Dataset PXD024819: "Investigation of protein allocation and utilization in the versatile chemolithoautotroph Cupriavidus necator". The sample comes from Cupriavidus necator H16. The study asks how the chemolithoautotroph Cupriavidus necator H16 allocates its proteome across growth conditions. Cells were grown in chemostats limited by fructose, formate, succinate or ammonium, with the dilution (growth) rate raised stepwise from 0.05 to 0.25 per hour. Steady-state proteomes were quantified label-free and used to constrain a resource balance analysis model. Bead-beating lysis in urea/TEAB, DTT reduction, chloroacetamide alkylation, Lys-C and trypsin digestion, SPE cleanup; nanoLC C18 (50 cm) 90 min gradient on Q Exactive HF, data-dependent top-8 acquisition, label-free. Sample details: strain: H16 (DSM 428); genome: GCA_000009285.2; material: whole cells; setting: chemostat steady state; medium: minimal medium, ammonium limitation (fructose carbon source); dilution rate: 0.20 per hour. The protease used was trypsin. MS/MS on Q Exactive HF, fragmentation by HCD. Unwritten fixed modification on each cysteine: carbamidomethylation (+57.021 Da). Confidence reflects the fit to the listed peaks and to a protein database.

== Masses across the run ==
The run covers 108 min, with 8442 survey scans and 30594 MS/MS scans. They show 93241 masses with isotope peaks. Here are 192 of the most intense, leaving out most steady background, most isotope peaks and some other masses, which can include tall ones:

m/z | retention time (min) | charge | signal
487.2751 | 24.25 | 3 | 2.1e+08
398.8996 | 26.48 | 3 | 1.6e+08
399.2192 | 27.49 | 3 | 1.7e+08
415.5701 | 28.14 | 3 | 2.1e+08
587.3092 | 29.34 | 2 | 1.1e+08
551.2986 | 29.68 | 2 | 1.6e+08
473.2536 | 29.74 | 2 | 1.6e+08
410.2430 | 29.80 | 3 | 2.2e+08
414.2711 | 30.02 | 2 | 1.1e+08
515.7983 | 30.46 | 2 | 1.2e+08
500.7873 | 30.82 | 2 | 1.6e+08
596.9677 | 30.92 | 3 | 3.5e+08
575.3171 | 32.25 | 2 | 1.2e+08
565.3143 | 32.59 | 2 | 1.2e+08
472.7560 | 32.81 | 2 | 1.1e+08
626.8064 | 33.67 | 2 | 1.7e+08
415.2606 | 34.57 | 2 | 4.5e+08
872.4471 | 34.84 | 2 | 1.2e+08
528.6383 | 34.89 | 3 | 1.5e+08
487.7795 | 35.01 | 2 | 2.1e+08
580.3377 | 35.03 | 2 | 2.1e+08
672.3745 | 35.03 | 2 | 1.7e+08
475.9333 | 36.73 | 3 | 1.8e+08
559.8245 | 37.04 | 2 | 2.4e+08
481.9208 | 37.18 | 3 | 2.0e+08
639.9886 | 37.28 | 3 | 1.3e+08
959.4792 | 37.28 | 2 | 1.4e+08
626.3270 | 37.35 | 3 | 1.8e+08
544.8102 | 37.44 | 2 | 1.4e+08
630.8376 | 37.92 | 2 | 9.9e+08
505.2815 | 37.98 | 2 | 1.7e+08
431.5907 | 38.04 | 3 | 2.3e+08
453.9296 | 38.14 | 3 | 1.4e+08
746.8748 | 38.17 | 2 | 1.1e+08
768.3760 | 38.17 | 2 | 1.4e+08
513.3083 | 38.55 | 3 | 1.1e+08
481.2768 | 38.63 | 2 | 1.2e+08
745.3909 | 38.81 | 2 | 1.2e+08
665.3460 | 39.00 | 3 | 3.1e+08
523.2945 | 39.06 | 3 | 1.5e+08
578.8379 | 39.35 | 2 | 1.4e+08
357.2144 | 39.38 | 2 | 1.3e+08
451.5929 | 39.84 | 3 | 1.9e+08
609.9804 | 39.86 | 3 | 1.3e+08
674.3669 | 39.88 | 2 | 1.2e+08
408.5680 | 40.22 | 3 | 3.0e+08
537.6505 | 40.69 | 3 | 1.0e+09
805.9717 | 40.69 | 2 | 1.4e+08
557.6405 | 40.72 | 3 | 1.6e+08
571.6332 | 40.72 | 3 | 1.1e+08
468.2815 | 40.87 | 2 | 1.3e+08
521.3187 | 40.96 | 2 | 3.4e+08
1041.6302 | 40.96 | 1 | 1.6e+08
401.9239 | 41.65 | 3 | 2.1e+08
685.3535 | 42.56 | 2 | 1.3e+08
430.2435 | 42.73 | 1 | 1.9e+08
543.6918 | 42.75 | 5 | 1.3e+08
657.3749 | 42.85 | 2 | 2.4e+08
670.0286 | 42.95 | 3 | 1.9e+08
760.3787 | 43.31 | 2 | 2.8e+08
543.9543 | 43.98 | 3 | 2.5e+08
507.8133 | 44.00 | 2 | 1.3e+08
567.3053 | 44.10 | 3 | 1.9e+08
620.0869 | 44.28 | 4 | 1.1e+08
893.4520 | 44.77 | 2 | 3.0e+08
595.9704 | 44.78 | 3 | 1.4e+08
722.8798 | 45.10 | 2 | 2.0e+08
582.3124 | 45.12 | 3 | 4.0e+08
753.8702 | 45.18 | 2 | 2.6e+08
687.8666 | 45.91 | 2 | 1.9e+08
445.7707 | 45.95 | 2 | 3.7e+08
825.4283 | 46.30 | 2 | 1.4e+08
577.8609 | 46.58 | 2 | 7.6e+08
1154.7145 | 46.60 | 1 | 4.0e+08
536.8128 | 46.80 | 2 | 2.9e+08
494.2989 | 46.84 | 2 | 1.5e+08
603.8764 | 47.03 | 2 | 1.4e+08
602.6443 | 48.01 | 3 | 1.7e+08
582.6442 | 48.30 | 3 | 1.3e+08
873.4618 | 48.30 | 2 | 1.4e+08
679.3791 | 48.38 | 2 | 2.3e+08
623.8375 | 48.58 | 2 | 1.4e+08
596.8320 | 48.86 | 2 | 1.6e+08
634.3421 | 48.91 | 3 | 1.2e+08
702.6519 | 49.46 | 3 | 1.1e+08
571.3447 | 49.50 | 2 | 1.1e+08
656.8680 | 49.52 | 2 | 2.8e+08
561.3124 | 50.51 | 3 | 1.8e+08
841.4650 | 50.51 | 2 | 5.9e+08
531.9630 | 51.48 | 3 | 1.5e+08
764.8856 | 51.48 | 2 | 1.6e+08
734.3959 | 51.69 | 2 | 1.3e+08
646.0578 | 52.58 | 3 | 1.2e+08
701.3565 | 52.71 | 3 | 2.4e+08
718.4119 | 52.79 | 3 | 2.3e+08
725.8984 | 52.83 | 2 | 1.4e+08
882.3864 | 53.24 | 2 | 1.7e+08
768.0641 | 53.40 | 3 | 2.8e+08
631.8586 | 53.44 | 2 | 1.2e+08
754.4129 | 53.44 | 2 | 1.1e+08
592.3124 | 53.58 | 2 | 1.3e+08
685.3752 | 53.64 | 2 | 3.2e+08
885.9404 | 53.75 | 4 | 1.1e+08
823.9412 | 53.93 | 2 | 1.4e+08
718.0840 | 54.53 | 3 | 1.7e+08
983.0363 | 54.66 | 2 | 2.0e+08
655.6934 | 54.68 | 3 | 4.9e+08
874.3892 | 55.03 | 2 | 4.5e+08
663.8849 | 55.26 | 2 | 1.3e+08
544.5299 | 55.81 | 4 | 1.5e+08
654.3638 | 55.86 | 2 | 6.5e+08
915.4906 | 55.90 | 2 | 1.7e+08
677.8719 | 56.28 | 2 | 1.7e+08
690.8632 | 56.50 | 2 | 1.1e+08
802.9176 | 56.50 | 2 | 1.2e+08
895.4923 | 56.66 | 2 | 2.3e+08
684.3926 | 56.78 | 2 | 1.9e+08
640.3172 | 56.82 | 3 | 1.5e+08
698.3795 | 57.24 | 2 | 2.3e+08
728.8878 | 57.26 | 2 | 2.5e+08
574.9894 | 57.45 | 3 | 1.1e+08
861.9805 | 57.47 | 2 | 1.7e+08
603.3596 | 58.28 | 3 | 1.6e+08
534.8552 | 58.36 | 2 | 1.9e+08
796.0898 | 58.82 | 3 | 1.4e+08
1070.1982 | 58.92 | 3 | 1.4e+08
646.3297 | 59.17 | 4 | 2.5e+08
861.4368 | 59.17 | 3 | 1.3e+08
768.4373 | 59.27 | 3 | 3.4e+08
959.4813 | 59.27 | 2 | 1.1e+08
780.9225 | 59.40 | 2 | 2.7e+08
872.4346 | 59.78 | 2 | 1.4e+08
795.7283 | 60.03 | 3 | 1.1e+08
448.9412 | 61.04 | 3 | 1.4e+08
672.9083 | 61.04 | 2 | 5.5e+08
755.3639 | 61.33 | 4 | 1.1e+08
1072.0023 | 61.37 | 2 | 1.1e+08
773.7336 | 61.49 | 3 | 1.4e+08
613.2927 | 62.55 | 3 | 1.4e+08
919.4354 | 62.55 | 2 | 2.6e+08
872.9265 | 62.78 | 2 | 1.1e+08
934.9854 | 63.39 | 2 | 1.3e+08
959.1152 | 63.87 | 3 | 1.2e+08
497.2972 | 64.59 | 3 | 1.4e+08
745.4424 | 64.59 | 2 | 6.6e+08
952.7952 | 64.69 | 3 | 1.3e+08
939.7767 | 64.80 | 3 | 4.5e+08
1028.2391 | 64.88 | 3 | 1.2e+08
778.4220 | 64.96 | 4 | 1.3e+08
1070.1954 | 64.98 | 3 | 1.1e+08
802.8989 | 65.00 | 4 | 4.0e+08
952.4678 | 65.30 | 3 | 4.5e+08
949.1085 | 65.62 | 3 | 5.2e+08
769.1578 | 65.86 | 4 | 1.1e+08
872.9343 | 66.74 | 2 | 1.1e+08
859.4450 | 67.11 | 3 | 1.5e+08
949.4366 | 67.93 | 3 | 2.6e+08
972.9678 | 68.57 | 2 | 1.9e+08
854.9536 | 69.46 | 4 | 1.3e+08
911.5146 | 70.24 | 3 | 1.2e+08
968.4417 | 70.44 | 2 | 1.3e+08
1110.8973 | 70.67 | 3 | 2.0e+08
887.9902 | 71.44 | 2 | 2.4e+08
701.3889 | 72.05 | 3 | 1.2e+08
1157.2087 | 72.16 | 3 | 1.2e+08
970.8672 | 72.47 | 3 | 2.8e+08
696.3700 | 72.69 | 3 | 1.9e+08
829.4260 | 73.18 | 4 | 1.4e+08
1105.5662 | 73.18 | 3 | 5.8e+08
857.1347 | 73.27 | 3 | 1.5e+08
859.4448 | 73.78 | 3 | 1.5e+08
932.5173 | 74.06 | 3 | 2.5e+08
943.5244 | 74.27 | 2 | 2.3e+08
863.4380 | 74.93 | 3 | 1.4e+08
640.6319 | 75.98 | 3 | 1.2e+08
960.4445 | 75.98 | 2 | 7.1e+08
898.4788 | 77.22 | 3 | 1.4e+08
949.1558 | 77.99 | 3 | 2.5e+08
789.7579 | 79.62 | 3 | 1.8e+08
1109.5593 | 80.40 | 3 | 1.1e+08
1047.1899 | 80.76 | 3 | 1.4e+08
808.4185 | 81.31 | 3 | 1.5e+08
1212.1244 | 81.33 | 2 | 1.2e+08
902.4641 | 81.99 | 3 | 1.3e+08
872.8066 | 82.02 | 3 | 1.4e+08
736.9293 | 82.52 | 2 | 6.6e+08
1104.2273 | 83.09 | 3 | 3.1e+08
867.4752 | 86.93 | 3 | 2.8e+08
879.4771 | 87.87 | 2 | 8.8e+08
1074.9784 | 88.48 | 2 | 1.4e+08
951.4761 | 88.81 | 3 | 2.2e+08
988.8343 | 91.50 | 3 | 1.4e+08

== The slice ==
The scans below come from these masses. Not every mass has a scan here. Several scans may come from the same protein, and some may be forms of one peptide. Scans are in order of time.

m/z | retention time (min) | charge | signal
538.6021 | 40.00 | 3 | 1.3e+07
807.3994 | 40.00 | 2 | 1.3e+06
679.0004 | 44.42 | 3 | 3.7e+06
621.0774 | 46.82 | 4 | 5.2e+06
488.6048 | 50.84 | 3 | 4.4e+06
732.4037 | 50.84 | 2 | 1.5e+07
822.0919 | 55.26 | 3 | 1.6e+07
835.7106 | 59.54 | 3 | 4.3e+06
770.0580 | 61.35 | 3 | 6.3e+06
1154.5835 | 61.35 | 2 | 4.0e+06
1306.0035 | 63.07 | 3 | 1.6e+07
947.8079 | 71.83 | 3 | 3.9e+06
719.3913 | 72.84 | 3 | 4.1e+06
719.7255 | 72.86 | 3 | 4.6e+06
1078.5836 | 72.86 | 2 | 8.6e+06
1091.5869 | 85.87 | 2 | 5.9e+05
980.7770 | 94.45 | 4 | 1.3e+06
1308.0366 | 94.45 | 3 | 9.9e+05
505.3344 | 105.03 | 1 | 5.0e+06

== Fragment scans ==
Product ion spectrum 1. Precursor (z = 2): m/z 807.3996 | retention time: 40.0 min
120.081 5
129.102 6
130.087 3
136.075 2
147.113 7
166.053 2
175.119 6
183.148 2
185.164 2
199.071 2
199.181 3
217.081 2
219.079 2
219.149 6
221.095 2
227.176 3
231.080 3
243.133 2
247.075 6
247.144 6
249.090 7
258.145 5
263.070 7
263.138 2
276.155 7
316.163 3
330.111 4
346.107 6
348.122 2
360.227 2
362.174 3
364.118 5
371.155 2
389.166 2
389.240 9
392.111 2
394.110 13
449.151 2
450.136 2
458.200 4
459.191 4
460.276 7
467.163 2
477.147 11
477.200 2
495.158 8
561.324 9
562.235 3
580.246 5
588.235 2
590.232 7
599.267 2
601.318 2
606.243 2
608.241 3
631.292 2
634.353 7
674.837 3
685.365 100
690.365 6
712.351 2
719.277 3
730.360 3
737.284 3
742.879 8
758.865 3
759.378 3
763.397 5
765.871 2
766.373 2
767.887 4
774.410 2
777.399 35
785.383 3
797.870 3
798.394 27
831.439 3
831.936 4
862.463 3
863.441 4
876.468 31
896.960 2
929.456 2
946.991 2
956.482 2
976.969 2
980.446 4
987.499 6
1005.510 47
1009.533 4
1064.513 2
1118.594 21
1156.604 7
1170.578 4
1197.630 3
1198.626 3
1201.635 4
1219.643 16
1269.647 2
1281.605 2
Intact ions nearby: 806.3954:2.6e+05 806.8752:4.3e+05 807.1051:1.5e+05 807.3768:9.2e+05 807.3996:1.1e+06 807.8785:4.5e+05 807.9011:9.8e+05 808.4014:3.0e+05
Proposed peptide: EDGRFFVETSLGTR 99%
From: Ferredoxin--NADP reductase 2 (H16_A2592, Q0K8J6)
Peak identities:
y1	175.119
y6	634.353
y7	763.397
y8	862.463
y9	1009.533
y10	1156.604
y12++	685.365
y13++	742.879
b4	458.200
b8	980.446
b11	1281.605
y3-NH3	316.163
a2	217.081
precursor-H2O++	798.394
int. SLG	258.145
Imm-F	120.081
Another precursor seems to contribute: MDM(ox)TLEVSETALEK (2+, m/z 806.88): y1 147.113, b2 247.075, y2 276.155, y3 389.240, b3 394.110, y4 460.276, b4 495.158, y5 561.324, b5 608.241, y6 690.365, b6 737.284, y7 777.399, y8 876.468, y9 1005.510, y10 1118.594, y11 1219.643

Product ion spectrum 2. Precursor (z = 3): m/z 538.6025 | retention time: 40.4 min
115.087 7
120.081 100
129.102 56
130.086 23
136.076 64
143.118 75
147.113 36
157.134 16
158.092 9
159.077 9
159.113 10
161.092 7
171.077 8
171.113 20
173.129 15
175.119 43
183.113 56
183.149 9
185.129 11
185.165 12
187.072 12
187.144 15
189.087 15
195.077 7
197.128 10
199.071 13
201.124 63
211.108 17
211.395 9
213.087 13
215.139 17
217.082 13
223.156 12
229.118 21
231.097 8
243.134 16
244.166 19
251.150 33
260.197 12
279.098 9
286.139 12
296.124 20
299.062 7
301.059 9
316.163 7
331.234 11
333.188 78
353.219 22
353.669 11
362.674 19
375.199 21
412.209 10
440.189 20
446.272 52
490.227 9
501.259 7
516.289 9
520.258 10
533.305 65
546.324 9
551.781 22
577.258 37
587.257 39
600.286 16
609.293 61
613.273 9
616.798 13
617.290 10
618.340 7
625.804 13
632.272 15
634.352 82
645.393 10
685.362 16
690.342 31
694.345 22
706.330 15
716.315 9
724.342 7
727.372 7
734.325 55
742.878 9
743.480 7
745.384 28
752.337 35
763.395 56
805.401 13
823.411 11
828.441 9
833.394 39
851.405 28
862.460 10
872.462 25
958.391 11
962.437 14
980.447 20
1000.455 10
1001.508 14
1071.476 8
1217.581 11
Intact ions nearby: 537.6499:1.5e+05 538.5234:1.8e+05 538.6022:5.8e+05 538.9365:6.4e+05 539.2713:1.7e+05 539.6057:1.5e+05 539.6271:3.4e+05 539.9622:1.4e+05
The same neutral mass as scan 1, in a different charge state and at about the same time. Shared peaks include scan 1's b8, y1, y6, y7, y8, y12++ and y13++.
Proposed peptide: EDGRFFVETSLGTR 99%
From: Ferredoxin--NADP reductase 2 (H16_A2592, Q0K8J6)
Peak identities:
y1	175.119
y3	333.188
y4	446.272
y5	533.305
y6	634.352
y7	763.395
y8	862.460
y12++	685.362
y13++	742.878
b6	752.337
b7	851.405
b8	980.447
y1-NH3	158.092
y3-NH3	316.163
y7-H2O	745.384
b4-H2O	440.189
b5-H2O	587.257
b6-H2O	734.325
b7-H2O	833.394
b8-H2O	962.437
a2	217.082
a6	724.342
a7	823.411
Imm-F	120.081

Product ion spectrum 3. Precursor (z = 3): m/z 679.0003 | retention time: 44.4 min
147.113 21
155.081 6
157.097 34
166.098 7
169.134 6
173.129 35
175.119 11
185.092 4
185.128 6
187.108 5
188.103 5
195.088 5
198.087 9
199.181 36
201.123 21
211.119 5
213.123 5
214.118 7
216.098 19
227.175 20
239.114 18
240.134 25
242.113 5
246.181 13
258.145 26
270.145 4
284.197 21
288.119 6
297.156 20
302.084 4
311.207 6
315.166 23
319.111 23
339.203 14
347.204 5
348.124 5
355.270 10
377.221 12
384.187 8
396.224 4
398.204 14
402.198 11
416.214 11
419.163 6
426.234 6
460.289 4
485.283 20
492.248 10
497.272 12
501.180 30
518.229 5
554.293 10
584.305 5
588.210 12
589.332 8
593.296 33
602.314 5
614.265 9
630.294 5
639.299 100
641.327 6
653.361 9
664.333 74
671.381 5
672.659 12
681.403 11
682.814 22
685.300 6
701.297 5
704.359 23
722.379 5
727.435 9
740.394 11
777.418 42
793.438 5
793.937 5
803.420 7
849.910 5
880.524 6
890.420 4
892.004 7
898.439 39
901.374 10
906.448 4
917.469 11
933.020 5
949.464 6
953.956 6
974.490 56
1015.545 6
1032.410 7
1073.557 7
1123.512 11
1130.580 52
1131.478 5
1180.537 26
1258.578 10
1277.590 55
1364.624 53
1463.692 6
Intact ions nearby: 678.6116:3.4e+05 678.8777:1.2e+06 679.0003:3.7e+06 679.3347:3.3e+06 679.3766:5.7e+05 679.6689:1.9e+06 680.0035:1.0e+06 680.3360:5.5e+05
Proposed peptide: unidentified
Part of the spectrum fits: ILGVGNVDEITAR (2+, m/z 678.88): y1 175.119, b2 227.175, b3 284.197, y3 347.204, y4 460.289, y5 589.332, y6 704.359, y7 803.420, y8 917.469, y9 974.490, y10 1073.557, y11 1130.580

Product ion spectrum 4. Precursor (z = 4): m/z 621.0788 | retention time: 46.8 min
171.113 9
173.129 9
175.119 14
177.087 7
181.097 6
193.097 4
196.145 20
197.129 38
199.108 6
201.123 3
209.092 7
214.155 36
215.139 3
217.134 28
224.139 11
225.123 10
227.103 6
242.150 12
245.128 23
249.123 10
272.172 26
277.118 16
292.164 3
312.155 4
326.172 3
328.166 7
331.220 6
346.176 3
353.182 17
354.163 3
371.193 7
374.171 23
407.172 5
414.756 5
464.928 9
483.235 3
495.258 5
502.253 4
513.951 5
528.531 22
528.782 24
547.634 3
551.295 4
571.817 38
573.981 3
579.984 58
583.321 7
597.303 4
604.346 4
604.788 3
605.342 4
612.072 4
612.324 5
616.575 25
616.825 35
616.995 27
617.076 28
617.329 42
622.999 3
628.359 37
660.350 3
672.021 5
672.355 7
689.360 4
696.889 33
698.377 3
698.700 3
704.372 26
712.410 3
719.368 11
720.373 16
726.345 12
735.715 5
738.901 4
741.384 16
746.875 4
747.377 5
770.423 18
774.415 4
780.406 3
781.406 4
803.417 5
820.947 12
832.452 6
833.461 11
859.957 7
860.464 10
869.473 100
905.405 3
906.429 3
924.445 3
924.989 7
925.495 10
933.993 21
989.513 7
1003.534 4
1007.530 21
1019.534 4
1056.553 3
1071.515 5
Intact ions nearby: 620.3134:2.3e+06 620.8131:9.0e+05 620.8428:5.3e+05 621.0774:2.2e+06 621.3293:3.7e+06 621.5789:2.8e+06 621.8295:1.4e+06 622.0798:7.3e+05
Proposed peptide: QIEPFEPTFHLGQEVAVVERR 99%
From: Ferredoxin--NADP reductase 2 (H16_A2592, Q0K8J6)
Peak identities:
y1	175.119
y2	331.220
y7++	414.756
y10++	571.817
y11++	628.359
y12++	696.889
y12+++	464.928
y13++	770.423
y13+++	513.951
y14++	820.947
y14+++	547.634
y15++	869.473
y15+++	579.984
y16++	933.993
y16+++	622.999
y17++	1007.530
y17+++	672.021
y18+++	704.372
y18++++	528.531
b2	242.150
b3	371.193
y6-NH3	712.410
y15-H2O++	860.464
y16-H2O++	924.989
b2-H2O	224.139
b2-NH3	225.123
b3-H2O	353.182
b3-NH3	354.163
b5-H2O	597.303
b6-H2O	726.345
b8-H2O	924.445
b9-H2O	1071.515
b10-H2O++	604.788
a2	214.155
precursor-H2O++++	616.575
precursor-NH3++++	616.825
int. LG	171.113
int. PT-H2O	181.097
int. PT	199.108
int. EP-H2O	209.092
int. PF-CO	217.134
int. EP	227.103
int. PF	245.128
int. TF	249.123
int. FE	277.118
int. PTF-H2O	328.166
int. PTF	346.176
int. EPF	374.171
int. PTFH	483.235
y18++++ M+1	528.782
precursor-NH3++++ M+1	617.076
precursor-NH3++++ M+2	617.329
y17+++ M+1	672.355
y16-H2O++ M+1	925.495

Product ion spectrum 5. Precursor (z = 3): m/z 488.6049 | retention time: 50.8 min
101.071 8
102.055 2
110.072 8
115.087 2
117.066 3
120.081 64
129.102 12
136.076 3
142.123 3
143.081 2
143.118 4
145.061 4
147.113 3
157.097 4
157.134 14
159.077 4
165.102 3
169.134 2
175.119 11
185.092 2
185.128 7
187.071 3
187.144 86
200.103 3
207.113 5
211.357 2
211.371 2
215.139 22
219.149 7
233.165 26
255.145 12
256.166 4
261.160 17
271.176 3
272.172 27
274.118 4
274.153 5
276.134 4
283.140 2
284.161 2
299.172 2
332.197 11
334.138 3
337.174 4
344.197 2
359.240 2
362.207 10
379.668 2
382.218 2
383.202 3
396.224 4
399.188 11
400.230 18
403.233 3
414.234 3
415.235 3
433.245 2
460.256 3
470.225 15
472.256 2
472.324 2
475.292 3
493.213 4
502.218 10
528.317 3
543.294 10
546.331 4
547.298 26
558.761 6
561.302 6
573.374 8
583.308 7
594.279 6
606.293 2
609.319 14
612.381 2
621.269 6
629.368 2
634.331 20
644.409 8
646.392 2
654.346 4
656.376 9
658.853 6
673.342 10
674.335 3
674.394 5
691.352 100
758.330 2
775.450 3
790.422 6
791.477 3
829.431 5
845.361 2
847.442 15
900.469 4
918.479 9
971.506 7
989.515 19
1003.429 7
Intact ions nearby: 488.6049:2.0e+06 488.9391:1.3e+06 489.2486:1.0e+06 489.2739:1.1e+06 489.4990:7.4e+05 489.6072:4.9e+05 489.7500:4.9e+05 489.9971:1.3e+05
Proposed peptide: TIFIAAGVGSFQPR 99%
From: Ferredoxin--NADP reductase 2 (H16_A2592, Q0K8J6)
Peak identities:
y1	175.119
y2	272.172
y3	400.230
y4	547.298
y4++	274.153
y5	634.331
y6	691.352
y7	790.422
y8	847.442
y9	918.479
y10	989.515
b2	215.139
b3	362.207
b4	475.292
b5	546.331
y2-NH3	255.145
y3-H2O	382.218
y3-NH3	383.202
y6-H2O	673.342
y6-H2O++	337.174
y8-H2O	829.431
y9-H2O	900.469
y10-H2O	971.506
y11-NH3++	543.294
b3-H2O	344.197
b5-H2O	528.317
b7-H2O	656.376
a2	187.144
int. AA-CO	115.087
int. GS-CO	117.066
int. GV-CO	129.102
int. AA	143.081
int. GS	145.061
int. GV	157.097
int. IA-CO	157.134
int. IA	185.128
int. AAG	200.103
int. IF-CO	233.165
int. IAA	256.166
int. IF	261.160
int. FQ	276.134
int. AAGV	299.172
int. FIA	332.197
int. FIAA	403.233
Imm-Q	101.071
Imm-F	120.081

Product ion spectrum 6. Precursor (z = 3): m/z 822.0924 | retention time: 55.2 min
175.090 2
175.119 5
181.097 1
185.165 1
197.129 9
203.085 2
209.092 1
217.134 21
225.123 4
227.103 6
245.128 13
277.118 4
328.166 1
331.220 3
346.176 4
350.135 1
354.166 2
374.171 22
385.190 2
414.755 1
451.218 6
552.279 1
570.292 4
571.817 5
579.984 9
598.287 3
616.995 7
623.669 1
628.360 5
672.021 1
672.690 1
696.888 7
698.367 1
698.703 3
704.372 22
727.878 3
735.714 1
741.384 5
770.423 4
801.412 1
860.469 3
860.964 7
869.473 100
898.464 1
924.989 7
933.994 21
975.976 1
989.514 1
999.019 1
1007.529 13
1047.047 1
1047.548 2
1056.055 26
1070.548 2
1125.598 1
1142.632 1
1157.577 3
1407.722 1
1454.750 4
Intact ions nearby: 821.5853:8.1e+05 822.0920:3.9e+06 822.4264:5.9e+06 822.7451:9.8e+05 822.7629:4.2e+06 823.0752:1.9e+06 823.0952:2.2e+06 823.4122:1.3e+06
Relative to scan 4, this peptide measures about 17.03 Da lighter. The peaks in common include scan 4's y10++, y11++, y12++, y13++, y15++, y16++, y17++ and y18+++. Moved by the same mass: that scan's b2 to 225.123, b3 to 354.166.
Proposed peptide: (pyro)-QIEPFEPTFHLGQEVAVVERR 99%
From: Ferredoxin--NADP reductase 2 (H16_A2592, Q0K8J6)
Peak identities:
y1	175.119
y2	331.220
y7++	414.755
y10	1142.632
y10++	571.817
y11++	628.360
y12++	696.888
y13++	770.423
y15++	869.473
y16++	933.994
y17++	1007.529
y18++	1056.055
y18+++	704.372
b2	225.123
b3	354.166
b4	451.218
b5	598.287
y10-NH3	1125.598
y15-H2O++	860.469
y15-NH3++	860.964
y16-H2O++	924.989
y17-NH3++	999.019
y18-H2O++	1047.047
y18-NH3++	1047.548
a2	197.129
a5	570.292
int. EP-H2O	209.092
int. PF-CO	217.134
int. EP	227.103
int. PF	245.128
int. FE	277.118
int. PTF-H2O	328.166
int. PTF	346.176
int. EPF	374.171

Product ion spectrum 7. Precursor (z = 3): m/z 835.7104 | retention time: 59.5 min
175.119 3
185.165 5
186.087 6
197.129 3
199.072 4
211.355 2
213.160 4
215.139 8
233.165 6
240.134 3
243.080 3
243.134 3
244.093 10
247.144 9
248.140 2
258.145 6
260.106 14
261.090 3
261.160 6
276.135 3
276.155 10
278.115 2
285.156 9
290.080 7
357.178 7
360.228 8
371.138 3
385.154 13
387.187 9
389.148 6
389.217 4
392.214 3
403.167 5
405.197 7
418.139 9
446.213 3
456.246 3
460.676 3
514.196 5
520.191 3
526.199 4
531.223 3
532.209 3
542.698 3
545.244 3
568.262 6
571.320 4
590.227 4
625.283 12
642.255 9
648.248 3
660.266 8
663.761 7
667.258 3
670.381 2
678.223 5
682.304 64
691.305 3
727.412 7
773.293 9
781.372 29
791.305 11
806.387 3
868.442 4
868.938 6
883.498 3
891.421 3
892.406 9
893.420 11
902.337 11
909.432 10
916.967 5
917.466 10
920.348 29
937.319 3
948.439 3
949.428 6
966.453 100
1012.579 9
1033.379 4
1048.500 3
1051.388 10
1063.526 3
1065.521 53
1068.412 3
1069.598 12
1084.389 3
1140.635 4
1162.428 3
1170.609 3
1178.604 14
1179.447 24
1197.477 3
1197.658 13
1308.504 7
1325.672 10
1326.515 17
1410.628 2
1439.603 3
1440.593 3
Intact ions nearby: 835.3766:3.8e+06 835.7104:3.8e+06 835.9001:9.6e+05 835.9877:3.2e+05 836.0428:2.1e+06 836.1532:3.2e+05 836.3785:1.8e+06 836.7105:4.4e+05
Proposed peptide: ELCEQMEMQFLVGQVGGYEEK selected as M+1 99%
From: Ferredoxin--NADP reductase 2 (H16_A2592, Q0K8J6)
Peak identities:
y2	276.155
y3	405.197
y4	568.262
y5	625.283
y6	682.304
y7	781.372
y8	909.432
y9	966.453
y10	1065.521
y11	1178.604
y12	1325.672
b2	243.134
b3	403.167
b4	532.209
b5	660.266
b6	791.305
b7	920.348
b8	1051.388
b9	1179.447
b10	1326.515
b11	1439.603
y2-H2O	258.145
y3-H2O	387.187
y8-H2O	891.421
y8-NH3	892.406
y8-H2O++	446.213
y9-H2O	948.439
y9-NH3	949.428
y10-NH3	1048.500
b3-H2O	385.154
b4-H2O	514.196
b5-H2O	642.255
b6-H2O	773.293
b7-H2O	902.337
b8-H2O	1033.379
b9-NH3	1162.428
b10-H2O	1308.504
a2	215.139
int. LV-CO	185.165
int. GQ	186.087
int. LV	213.160
int. FL-CO	233.165
int. ME-H2O	243.080
int. QF-CO	248.140
int. QM	260.106
int. ME	261.090
int. FL	261.160
int. QF	276.135
int. GGY	278.115
int. VGQ	285.156
int. CE	290.080
int. FLV	360.228
int. EQM-H2O	371.138
int. EQM	389.148
int. QFL	389.217
int. CEQ	418.139
int. QMEM	520.191
int. LCEQ	531.223

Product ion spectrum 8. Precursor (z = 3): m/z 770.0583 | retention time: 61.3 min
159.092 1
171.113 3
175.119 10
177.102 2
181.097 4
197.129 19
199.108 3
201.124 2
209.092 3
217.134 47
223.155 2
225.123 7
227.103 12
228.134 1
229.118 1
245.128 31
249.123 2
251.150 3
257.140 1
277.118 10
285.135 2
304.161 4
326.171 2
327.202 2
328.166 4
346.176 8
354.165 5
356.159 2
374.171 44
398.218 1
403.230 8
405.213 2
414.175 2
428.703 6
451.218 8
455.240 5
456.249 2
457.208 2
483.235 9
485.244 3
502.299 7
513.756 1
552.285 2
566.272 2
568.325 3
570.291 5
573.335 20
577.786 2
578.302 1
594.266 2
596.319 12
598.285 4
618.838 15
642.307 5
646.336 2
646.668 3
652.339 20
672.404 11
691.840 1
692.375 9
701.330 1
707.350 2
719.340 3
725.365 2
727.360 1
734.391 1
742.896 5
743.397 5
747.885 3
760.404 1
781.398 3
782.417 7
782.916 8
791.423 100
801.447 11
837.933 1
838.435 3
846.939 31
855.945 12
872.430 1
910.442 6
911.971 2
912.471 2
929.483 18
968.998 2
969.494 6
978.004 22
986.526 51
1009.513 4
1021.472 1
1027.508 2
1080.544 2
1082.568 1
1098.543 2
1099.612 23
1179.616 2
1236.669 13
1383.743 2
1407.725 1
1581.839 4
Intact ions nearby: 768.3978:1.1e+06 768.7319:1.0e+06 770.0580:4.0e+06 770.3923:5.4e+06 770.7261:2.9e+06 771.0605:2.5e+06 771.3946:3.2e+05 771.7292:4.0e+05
Compared with scan 6, the neutral mass is about 156.10 Da lighter. The peaks in common include scan 6's b2, b3, b4, b5 and y1. Shifted by that mass, divided by the ion's charge: that scan's y10 to 986.526 (y9 here), y12++ to 618.838 (y11++ here), y13++ to 692.375 (y12++ here), y15++ to 791.423 (y14++ here), y16++ to 855.945 (y15++ here).
Proposed peptide: (pyro)-QIEPFEPTFHLGQEVAVVER 99%
From: Ferredoxin--NADP reductase 2 (H16_A2592, Q0K8J6)
Peak identities:
y1	175.119
y2	304.161
y3	403.230
y4	502.299
y5	573.335
y6	672.404
y7	801.447
y9	986.526
y10	1099.612
y11	1236.669
y11++	618.838
y12	1383.743
y12++	692.375
y13++	742.896
y14	1581.839
y14++	791.423
y15++	855.945
y16++	929.483
y17++	978.004
y17+++	652.339
b2	225.123
b3	354.165
b4	451.218
b5	598.285
y8-NH3	912.471
y8-H2O++	456.249
y9-NH3	969.494
y14-H2O++	782.417
y14-NH3++	782.916
y15-H2O++	846.939
y17-H2O++	968.998
a2	197.129
a3	326.171
a5	570.291
int. LG	171.113
int. PT-H2O	181.097
int. PT	199.108
int. EV-CO	201.124
int. EP-H2O	209.092
int. PF-CO	217.134
int. HL-CO	223.155
int. EP	227.103
int. EV	229.118
int. PF	245.128
int. TF	249.123
int. HL	251.150
int. FH-CO	257.140
int. FE	277.118
int. FH	285.135
int. PTF-H2O	328.166
int. PTF	346.176
int. EPF-H2O	356.159
int. EPF	374.171
int. FHL	398.218
int. FHLG	455.240
int. PTFH	483.235
int. PTFHL	596.319
int. PFEPTF	719.340
y13++ M+1	743.397

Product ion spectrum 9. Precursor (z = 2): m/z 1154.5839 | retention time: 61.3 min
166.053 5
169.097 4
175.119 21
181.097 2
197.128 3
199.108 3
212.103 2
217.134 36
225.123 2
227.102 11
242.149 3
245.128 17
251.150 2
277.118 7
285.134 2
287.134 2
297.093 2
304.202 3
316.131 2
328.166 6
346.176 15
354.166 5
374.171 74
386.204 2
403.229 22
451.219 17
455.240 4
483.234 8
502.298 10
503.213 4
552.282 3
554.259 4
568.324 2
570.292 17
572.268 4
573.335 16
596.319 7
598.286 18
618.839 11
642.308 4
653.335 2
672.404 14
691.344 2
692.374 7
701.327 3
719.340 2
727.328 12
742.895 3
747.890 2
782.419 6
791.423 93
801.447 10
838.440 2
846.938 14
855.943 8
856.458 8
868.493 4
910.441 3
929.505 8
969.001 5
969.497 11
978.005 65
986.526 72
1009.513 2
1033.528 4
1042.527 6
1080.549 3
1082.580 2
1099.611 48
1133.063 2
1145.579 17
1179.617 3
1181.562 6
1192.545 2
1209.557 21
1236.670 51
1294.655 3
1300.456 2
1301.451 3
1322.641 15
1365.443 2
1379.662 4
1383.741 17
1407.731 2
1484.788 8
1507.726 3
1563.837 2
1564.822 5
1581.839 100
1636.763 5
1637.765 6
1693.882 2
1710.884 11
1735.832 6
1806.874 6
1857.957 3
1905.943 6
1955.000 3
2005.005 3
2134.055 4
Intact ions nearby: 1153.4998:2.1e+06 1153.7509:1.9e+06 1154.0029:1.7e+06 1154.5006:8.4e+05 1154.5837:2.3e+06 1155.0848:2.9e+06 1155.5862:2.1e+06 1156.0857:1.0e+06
The same neutral mass as scan 8, in a different charge state and at about the same time. The peaks in common include scan 8's y11++, y12, y12++, y13++, y14, y14++, y15++ and y17++.
Proposed peptide: (pyro)-QIEPFEPTFHLGQEVAVVER 99%
From: Ferredoxin--NADP reductase 2 (H16_A2592, Q0K8J6)
Peak identities:
y1	175.119
y3	403.229
y4	502.298
y5	573.335
y6	672.404
y7	801.447
y8	929.505
y9	986.526
y10	1099.611
y11	1236.670
y11++	618.839
y12	1383.741
y12++	692.374
y13	1484.788
y13++	742.895
y14	1581.839
y14++	791.423
y15	1710.884
y15++	855.943
y16	1857.957
y17	1955.000
y17++	978.005
y18++	1042.527
b2	225.123
b3	354.166
b4	451.219
b5	598.286
b6	727.328
b10	1209.557
b11	1322.641
b12	1379.662
b13	1507.726
b14	1636.763
b15	1735.832
b16	1806.874
b17	1905.943
b18	2005.005
b19	2134.055
y2-NH3	287.134
y3-NH3	386.204
y9-NH3	969.497
y10-NH3	1082.580
y14-H2O	1563.837
y14-NH3	1564.822
y14-H2O++	782.419
y15-H2O++	846.938
y17-H2O++	969.001
y18-H2O++	1033.528
a2	197.128
a5	570.292
a10	1181.562
a11	1294.655
precursor-H2O++	1145.579
int. PT-H2O	181.097
int. PT	199.108
int. PF-CO	217.134
int. EP	227.102
int. PF	245.128
int. HL	251.150
int. FE	277.118
int. FH	285.134
int. PTF-H2O	328.166
int. PTF	346.176
int. EPF	374.171
int. FHLG	455.240
int. PTFH	483.234
int. EPFE	503.213
int. PFEPT	572.268
int. PTFHL	596.319
int. PFEPTF	719.340
b14 M+1	1637.765

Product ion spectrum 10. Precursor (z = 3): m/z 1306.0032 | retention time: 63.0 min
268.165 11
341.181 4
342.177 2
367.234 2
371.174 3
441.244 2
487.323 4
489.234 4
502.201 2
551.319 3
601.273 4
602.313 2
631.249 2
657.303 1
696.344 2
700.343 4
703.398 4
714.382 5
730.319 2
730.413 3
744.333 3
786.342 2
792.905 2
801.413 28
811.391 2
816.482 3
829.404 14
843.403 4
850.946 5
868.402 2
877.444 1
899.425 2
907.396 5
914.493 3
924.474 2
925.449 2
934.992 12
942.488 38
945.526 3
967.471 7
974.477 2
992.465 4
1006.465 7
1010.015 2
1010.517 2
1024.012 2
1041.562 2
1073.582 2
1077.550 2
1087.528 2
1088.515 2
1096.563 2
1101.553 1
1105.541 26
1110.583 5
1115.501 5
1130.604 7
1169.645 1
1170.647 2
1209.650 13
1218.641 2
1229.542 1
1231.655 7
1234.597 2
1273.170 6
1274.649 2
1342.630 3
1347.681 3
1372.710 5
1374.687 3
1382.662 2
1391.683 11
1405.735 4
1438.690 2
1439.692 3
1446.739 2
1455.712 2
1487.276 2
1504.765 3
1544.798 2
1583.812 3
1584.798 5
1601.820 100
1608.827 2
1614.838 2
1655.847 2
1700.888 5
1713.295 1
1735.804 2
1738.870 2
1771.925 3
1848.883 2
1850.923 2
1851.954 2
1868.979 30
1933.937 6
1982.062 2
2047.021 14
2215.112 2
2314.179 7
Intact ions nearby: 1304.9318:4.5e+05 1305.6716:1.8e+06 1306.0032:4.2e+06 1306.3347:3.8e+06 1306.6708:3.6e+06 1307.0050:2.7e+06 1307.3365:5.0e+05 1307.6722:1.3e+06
Proposed peptide: VVGGQCVELYPDKPIYDIPAVPICTGQELTDNLLK selected as M+1 99%
From: Ferredoxin--NADP reductase 2 (H16_A2592, Q0K8J6)
Peak identities:
y4	487.323
y6	703.398
y7	816.482
y8	945.526
y9	1073.582
y10	1130.604
y11	1231.655
y12	1391.683
y12++	696.344
y13	1504.765
y14	1601.820
y14++	801.413
y15	1700.888
y15++	850.946
y16	1771.925
y17	1868.979
y17++	934.992
y18	1982.062
y25++	1405.735
y26++	1487.276
b5	441.244
b6	601.273
b7	700.343
b10	1105.541
b15	1655.847
b17	1933.937
b17++	967.471
b18	2047.021
b18++	1024.012
b20	2215.112
b21	2314.179
y14-H2O	1583.812
y14-NH3	1584.798
y14-NH3++	792.905
y17-NH3	1851.954
b9-NH3	925.449
b10-H2O	1087.528
b10-NH3	1088.515
int. PAV	268.165
int. PDK	341.181
int. VGGQ	342.177
int. PIC	371.174
int. LYPD	489.234
int. PDKPI	551.319
int. PICTGQ	657.303
int. PDKPIY	714.382

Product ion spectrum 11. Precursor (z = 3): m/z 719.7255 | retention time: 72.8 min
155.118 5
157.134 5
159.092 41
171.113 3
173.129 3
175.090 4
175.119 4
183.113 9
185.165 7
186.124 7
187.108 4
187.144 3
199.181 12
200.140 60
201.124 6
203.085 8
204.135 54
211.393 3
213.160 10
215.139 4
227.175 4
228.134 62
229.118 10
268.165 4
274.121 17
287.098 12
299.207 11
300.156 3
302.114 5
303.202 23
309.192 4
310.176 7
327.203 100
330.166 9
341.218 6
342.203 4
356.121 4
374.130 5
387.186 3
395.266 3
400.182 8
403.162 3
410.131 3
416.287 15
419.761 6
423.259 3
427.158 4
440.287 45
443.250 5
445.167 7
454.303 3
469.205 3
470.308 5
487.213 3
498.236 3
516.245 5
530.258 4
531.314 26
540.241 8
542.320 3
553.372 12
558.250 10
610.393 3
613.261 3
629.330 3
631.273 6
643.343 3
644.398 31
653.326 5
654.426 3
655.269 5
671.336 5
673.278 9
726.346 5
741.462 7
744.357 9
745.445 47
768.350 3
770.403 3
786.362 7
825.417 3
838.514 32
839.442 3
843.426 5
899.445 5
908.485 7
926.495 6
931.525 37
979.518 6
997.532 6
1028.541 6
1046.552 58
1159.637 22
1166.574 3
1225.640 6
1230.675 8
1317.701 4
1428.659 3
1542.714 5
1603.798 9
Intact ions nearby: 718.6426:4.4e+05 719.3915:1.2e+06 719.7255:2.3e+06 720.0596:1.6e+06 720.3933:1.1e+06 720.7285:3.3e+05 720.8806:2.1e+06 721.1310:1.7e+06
Proposed peptide: NLVIIGGGDSALDWTLDLVGK selected as M+1 99%
From: Ferredoxin--NADP reductase 2 (H16_A2592, Q0K8J6)
Peak identities:
y2	204.135
y3	303.202
y4	416.287
y5	531.314
y6	644.398
y7	745.445
y8	931.525
y9	1046.552
y10	1159.637
y11	1230.675
y12	1317.701
y16	1603.798
b2	228.134
b3	327.203
b4	440.287
b5	553.372
b6	610.393
b10	926.495
b11	997.532
b13	1225.640
y2-H2O	186.124
y2-NH3	187.108
y9-H2O	1028.541
b3-H2O	309.192
b3-NH3	310.176
b4-NH3	423.259
b10-H2O	908.485
b11-H2O	979.518
a2	200.140
a3	299.207
int. IG	171.113
int. LV-CO	185.165
int. TL-CO	187.144
int. II-CO	199.181
int. LD-CO	201.124
int. LV	213.160
int. TL	215.139
int. II	227.175
int. LD	229.118
int. DW-CO	274.121
int. GGGD	287.098
int. ALD	300.156
int. DW	302.114
int. TLD	330.166
int. IIGG	341.218
int. LDL	342.203
int. DSAL	387.186
int. DWT	403.162
int. TLDL	443.250
int. LDWT	516.245
Imm-W	159.092

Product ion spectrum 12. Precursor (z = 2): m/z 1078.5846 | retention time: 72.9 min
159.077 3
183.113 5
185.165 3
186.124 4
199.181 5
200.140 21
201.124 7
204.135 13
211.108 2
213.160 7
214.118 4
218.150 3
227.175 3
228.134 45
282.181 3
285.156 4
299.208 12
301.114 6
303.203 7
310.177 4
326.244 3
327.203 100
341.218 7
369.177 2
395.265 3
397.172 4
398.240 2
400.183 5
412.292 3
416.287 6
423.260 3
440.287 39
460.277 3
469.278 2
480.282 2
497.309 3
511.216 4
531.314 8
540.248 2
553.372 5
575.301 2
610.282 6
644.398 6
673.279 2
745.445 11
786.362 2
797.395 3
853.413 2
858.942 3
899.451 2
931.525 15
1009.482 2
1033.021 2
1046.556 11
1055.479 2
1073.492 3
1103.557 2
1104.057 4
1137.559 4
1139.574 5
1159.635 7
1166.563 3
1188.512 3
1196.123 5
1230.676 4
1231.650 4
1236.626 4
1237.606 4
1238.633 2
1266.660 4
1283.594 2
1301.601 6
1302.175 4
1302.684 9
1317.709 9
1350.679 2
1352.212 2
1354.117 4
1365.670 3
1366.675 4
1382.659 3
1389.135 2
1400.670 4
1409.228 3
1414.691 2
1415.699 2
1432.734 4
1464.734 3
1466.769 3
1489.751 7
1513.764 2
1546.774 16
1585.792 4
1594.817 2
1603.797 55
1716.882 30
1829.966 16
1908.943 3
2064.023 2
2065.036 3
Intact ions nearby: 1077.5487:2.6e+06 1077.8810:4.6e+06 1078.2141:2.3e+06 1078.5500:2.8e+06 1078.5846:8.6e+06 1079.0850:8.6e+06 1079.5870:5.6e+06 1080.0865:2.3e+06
Proposed peptide: NLVIIGGGDSALDWTLDLVGK 99%
From: Ferredoxin--NADP reductase 2 (H16_A2592, Q0K8J6)
Peak identities:
y2	204.135
y3	303.203
y4	416.287
y5	531.314
y6	644.398
y7	745.445
y8	931.525
y9	1046.556
y10	1159.635
y11	1230.676
y12	1317.709
y13	1432.734
y14	1489.751
y15	1546.774
y16	1603.797
y17	1716.882
y17++	858.942
y18	1829.966
b2	228.134
b3	327.203
b4	440.287
b5	553.372
y2-H2O	186.124
y13-NH3	1415.699
y16-H2O	1585.792
b2-NH3	211.108
b3-NH3	310.177
b4-NH3	423.260
a2	200.140
a3	299.208
a4	412.292
int. SA	159.077
int. LV-CO	185.165
int. II-CO	199.181
int. LV	213.160
int. II	227.175
int. IGGG	285.156
int. LVI	326.244
int. IIGG	341.218

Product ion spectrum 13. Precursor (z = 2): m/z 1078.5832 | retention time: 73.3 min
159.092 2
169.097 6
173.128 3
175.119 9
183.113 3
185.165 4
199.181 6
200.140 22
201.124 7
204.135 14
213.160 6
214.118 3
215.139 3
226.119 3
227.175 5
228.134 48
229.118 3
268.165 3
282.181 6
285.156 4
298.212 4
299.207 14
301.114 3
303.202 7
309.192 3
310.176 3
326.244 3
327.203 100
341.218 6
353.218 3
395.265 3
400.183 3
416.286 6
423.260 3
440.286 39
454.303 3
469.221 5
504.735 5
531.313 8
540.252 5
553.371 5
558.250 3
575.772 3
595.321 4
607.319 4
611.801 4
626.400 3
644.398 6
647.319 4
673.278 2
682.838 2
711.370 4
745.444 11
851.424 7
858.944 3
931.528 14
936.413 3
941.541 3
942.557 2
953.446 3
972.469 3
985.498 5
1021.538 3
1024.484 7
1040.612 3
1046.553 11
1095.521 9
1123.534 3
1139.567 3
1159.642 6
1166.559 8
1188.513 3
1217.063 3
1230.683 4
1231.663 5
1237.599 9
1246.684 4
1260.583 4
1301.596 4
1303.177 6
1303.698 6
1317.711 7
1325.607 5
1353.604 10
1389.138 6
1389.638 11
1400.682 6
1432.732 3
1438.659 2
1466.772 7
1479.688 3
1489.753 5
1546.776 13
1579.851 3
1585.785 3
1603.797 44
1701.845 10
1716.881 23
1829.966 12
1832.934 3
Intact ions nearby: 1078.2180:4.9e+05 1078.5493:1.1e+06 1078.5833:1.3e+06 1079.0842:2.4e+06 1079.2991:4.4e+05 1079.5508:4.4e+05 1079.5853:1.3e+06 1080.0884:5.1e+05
The same precursor as scan 12 and at about the same time. Shared peaks include scan 12's y12, y13, y14, y15, y16, y17, y17++ and y18.
Proposed peptide: NLVIIGGGDSALDWTLDLVGK 99%
From: Ferredoxin--NADP reductase 2 (H16_A2592, Q0K8J6)
Peak identities:
y2	204.135
y3	303.202
y4	416.286
y5	531.313
y6	644.398
y7	745.444
y8	931.528
y9	1046.553
y10	1159.642
y11	1230.683
y12	1317.711
y13	1432.732
y14	1489.753
y15	1546.776
y16	1603.797
y17	1716.881
y17++	858.944
y18	1829.966
b2	228.134
b3	327.203
b4	440.286
b5	553.371
y16-H2O	1585.785
b3-H2O	309.192
b3-NH3	310.176
b4-NH3	423.260
a2	200.140
a3	299.207
int. LV-CO	185.165
int. II-CO	199.181
int. LD-CO	201.124
int. LV	213.160
int. TL	215.139
int. II	227.175
int. LD	229.118
int. IGGG	285.156
int. LVI	326.244
int. IIGG	341.218
Imm-W	159.092

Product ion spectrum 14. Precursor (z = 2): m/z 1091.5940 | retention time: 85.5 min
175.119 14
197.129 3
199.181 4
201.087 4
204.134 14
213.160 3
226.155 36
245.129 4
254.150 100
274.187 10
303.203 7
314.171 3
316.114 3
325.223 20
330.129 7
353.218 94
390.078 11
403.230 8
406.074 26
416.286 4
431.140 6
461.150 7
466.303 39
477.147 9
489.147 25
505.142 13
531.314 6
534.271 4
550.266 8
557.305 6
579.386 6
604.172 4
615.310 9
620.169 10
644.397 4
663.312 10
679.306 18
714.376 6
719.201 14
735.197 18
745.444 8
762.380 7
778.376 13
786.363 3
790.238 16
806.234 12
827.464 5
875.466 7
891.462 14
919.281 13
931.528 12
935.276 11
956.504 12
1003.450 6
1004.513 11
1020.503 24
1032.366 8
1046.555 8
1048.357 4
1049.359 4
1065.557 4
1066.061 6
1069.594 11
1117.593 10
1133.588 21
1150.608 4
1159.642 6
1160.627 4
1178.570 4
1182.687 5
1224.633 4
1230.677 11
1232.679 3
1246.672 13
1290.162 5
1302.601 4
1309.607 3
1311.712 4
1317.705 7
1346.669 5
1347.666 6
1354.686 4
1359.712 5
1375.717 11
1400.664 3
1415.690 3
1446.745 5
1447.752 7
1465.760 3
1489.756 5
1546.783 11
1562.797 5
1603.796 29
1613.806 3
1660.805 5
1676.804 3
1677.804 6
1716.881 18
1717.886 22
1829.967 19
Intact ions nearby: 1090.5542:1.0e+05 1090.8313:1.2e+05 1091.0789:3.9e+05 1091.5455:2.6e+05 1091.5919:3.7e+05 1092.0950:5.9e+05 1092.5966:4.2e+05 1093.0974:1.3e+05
Relative to scan 12, this peptide measures about 26.02 Da heavier. The peaks in common include that scan's y10, y11, y12, y14, y15, y16, y17 and y18. Moved by the same mass: scan 12's b2 to 254.150, b3 to 353.218, b4 to 466.303, b5 to 579.386.
Proposed peptide: (+26)-NLVIIGGGDSALDWTLDLVGK 90%
From: Ferredoxin--NADP reductase 2 (H16_A2592, Q0K8J6)
Peak identities:
y2	204.134
y3	303.203
y4	416.286
y5	531.314
y6	644.397
y7	745.444
y8	931.528
y9	1046.555
y10	1159.642
y11	1230.677
y12	1317.705
y14	1489.756
y15	1546.783
y16	1603.796
y17	1716.881
y18	1829.967
b2	254.150
b3	353.218
b4	466.303
b5	579.386
y19-NH3++	956.504
a2	226.155
a3	325.223
int. LV	213.160
y17 M+1	1717.886

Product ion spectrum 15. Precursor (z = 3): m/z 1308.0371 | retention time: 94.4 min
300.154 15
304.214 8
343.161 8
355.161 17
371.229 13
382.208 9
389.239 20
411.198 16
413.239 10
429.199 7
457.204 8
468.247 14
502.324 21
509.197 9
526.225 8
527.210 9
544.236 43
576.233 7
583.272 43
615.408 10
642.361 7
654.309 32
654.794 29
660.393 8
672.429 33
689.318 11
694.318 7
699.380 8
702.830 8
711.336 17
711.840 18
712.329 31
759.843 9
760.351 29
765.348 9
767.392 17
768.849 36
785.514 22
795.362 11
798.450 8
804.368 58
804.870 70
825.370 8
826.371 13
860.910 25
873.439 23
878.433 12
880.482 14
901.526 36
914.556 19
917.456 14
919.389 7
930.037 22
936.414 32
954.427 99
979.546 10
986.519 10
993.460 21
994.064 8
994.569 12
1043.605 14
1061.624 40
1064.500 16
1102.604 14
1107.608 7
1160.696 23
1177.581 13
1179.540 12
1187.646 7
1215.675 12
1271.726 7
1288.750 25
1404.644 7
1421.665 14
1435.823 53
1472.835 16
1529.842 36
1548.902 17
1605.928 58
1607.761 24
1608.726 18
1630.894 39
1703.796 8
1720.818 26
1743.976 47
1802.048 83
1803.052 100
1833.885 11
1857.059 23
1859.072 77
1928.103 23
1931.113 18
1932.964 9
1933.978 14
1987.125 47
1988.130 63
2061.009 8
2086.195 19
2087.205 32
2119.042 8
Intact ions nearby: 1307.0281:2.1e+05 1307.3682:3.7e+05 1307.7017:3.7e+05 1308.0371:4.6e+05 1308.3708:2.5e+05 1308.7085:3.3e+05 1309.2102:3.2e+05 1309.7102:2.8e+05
Proposed peptide: QVDGGSPAGGQPQEIDALIVGAGPVGLFQVFELGLLEIK selected as M+3 99%
From: Ferredoxin--NADP reductase 2 (H16_A2592, Q0K8J6)
Peak identities:
y3	389.239
y4	502.324
y5	615.408
y6	672.429
y7	785.514
y8	914.556
y9	1061.624
y10	1160.696
y11	1288.750
y12	1435.823
y13	1548.902
y14	1605.928
y16	1802.048
y16++	901.526
y17	1859.072
y17++	930.037
y19	1987.125
y19++	994.064
y20	2086.195
y20++	1043.605
b3	343.161
b5	457.204
b6	544.236
b8	712.329
b10	826.371
b11	954.427
b13	1179.540
b15	1421.665
b18	1720.818
b19	1833.885
b20	1932.964
b22	2061.009
y3-H2O	371.229
y11-NH3	1271.726
y32-H2O++	1630.894
b6-H2O	526.225
b6-NH3	527.210
b8-H2O	694.318
b11-H2O	936.414
b15-NH3	1404.644
b18-NH3	1703.796
int. IDA	300.154
int. PQE	355.161
int. GQPQ	411.198
int. IDAL	413.239
int. EIDA	429.199
int. PQEI	468.247
int. PQEID	583.272
int. PVGLFQ	642.361
int. PQEIDA	654.309
y19++ M+1	994.569
y16 M+1	1803.052
b20 M+1	1933.978
y19 M+1	1988.130
y20 M+1	2087.205

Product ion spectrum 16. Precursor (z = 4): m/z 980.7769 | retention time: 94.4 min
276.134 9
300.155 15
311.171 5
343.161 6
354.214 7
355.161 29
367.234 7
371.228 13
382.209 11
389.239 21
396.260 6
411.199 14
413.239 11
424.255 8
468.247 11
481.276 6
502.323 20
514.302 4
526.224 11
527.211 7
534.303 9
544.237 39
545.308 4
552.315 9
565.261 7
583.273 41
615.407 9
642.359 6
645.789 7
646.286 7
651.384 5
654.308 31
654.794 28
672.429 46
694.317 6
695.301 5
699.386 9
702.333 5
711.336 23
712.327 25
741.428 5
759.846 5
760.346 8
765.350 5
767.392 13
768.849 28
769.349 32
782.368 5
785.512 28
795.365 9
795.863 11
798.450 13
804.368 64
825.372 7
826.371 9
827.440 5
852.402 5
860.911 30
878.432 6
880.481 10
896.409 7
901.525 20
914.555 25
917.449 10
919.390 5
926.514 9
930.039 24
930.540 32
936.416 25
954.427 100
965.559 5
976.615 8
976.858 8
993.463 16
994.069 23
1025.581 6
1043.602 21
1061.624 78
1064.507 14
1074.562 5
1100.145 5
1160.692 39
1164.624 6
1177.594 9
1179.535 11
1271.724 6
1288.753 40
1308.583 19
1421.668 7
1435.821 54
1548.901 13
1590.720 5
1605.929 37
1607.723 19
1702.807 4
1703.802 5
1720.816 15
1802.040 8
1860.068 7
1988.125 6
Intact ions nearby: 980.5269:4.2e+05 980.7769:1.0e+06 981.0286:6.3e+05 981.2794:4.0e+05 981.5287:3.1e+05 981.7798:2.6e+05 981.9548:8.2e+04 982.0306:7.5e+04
Proposed peptide: QVDGGSPAGGQPQEIDALIVGAGPVGLFQVFELGLLEIK selected as M+1 99%
From: Ferredoxin--NADP reductase 2 (H16_A2592, Q0K8J6)
Peak identities:
y3	389.239
y4	502.323
y5	615.407
y6	672.429
y7	785.512
y8	914.555
y9	1061.624
y10	1160.692
y11	1288.753
y12	1435.821
y13	1548.901
y14	1605.929
y16	1802.040
y16++	901.525
y17++	930.039
y18++	965.559
y19++	994.069
y20++	1043.602
y21++	1100.145
b3	343.161
b6	544.237
b8	712.327
b9	769.349
b10	826.371
b11	954.427
b13	1179.535
b14	1308.583
b15	1421.668
b17	1607.723
b18	1720.816
y3-H2O	371.228
y11-NH3	1271.724
b6-H2O	526.224
b6-NH3	527.211
b8-H2O	694.317
b8-NH3	695.301
b11-H2O	936.416
b18-H2O	1702.807
b18-NH3	1703.802
int. FQ	276.134
int. IDA	300.155
int. GPVG	311.171
int. PQE	355.161
int. PVGL	367.234
int. GQPQ	411.199
int. IDAL	413.239
int. PQEI	468.247
int. PVGLF	514.302
int. PQEID	583.273
int. PVGLFQ	642.359
int. PQEIDA	654.308
y17++ M+1	930.540

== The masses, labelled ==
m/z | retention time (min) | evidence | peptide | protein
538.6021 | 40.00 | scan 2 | EDGRFFVETSLGTR | H16_A2592
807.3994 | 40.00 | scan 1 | EDGRFFVETSLGTR | H16_A2592
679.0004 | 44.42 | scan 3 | unknown | -
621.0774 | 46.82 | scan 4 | QIEPFEPTFHLGQEVAVVERR | H16_A2592
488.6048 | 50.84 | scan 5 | TIFIAAGVGSFQPR | H16_A2592
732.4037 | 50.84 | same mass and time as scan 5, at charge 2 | TIFIAAGVGSFQPR | H16_A2592
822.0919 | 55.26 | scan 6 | (pyro)-QIEPFEPTFHLGQEVAVVERR | H16_A2592
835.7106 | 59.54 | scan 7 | ELCEQMEMQFLVGQVGGYEEK selected as M+1 | H16_A2592
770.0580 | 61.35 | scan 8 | (pyro)-QIEPFEPTFHLGQEVAVVER | H16_A2592
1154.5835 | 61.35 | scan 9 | (pyro)-QIEPFEPTFHLGQEVAVVER | H16_A2592
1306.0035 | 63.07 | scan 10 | VVGGQCVELYPDKPIYDIPAVPICTGQELTDNLLK selected as M+1 | H16_A2592
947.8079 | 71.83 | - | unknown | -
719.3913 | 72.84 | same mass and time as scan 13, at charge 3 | NLVIIGGGDSALDWTLDLVGK | H16_A2592
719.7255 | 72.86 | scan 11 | NLVIIGGGDSALDWTLDLVGK selected as M+1 | H16_A2592
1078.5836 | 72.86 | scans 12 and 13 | NLVIIGGGDSALDWTLDLVGK | H16_A2592
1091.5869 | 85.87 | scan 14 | (+26)-NLVIIGGGDSALDWTLDLVGK | H16_A2592
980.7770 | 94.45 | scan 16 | QVDGGSPAGGQPQEIDALIVGAGPVGLFQVFELGLLEIK selected as M+1 | H16_A2592
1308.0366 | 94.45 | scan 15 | QVDGGSPAGGQPQEIDALIVGAGPVGLFQVFELGLLEIK selected as M+3 | H16_A2592
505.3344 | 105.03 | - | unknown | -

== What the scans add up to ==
- Scans 1, 2, 4, 5, 6, 7, 8, 9, 10, 11, 12, 13, 14, 15 and 16: 8 peptides of Ferredoxin--NADP reductase 2 (H16_A2592, Q0K8J6). These scans cover residues 15-53, 62-131, 136-149, 178-198 and 223-243 of its 369 residues.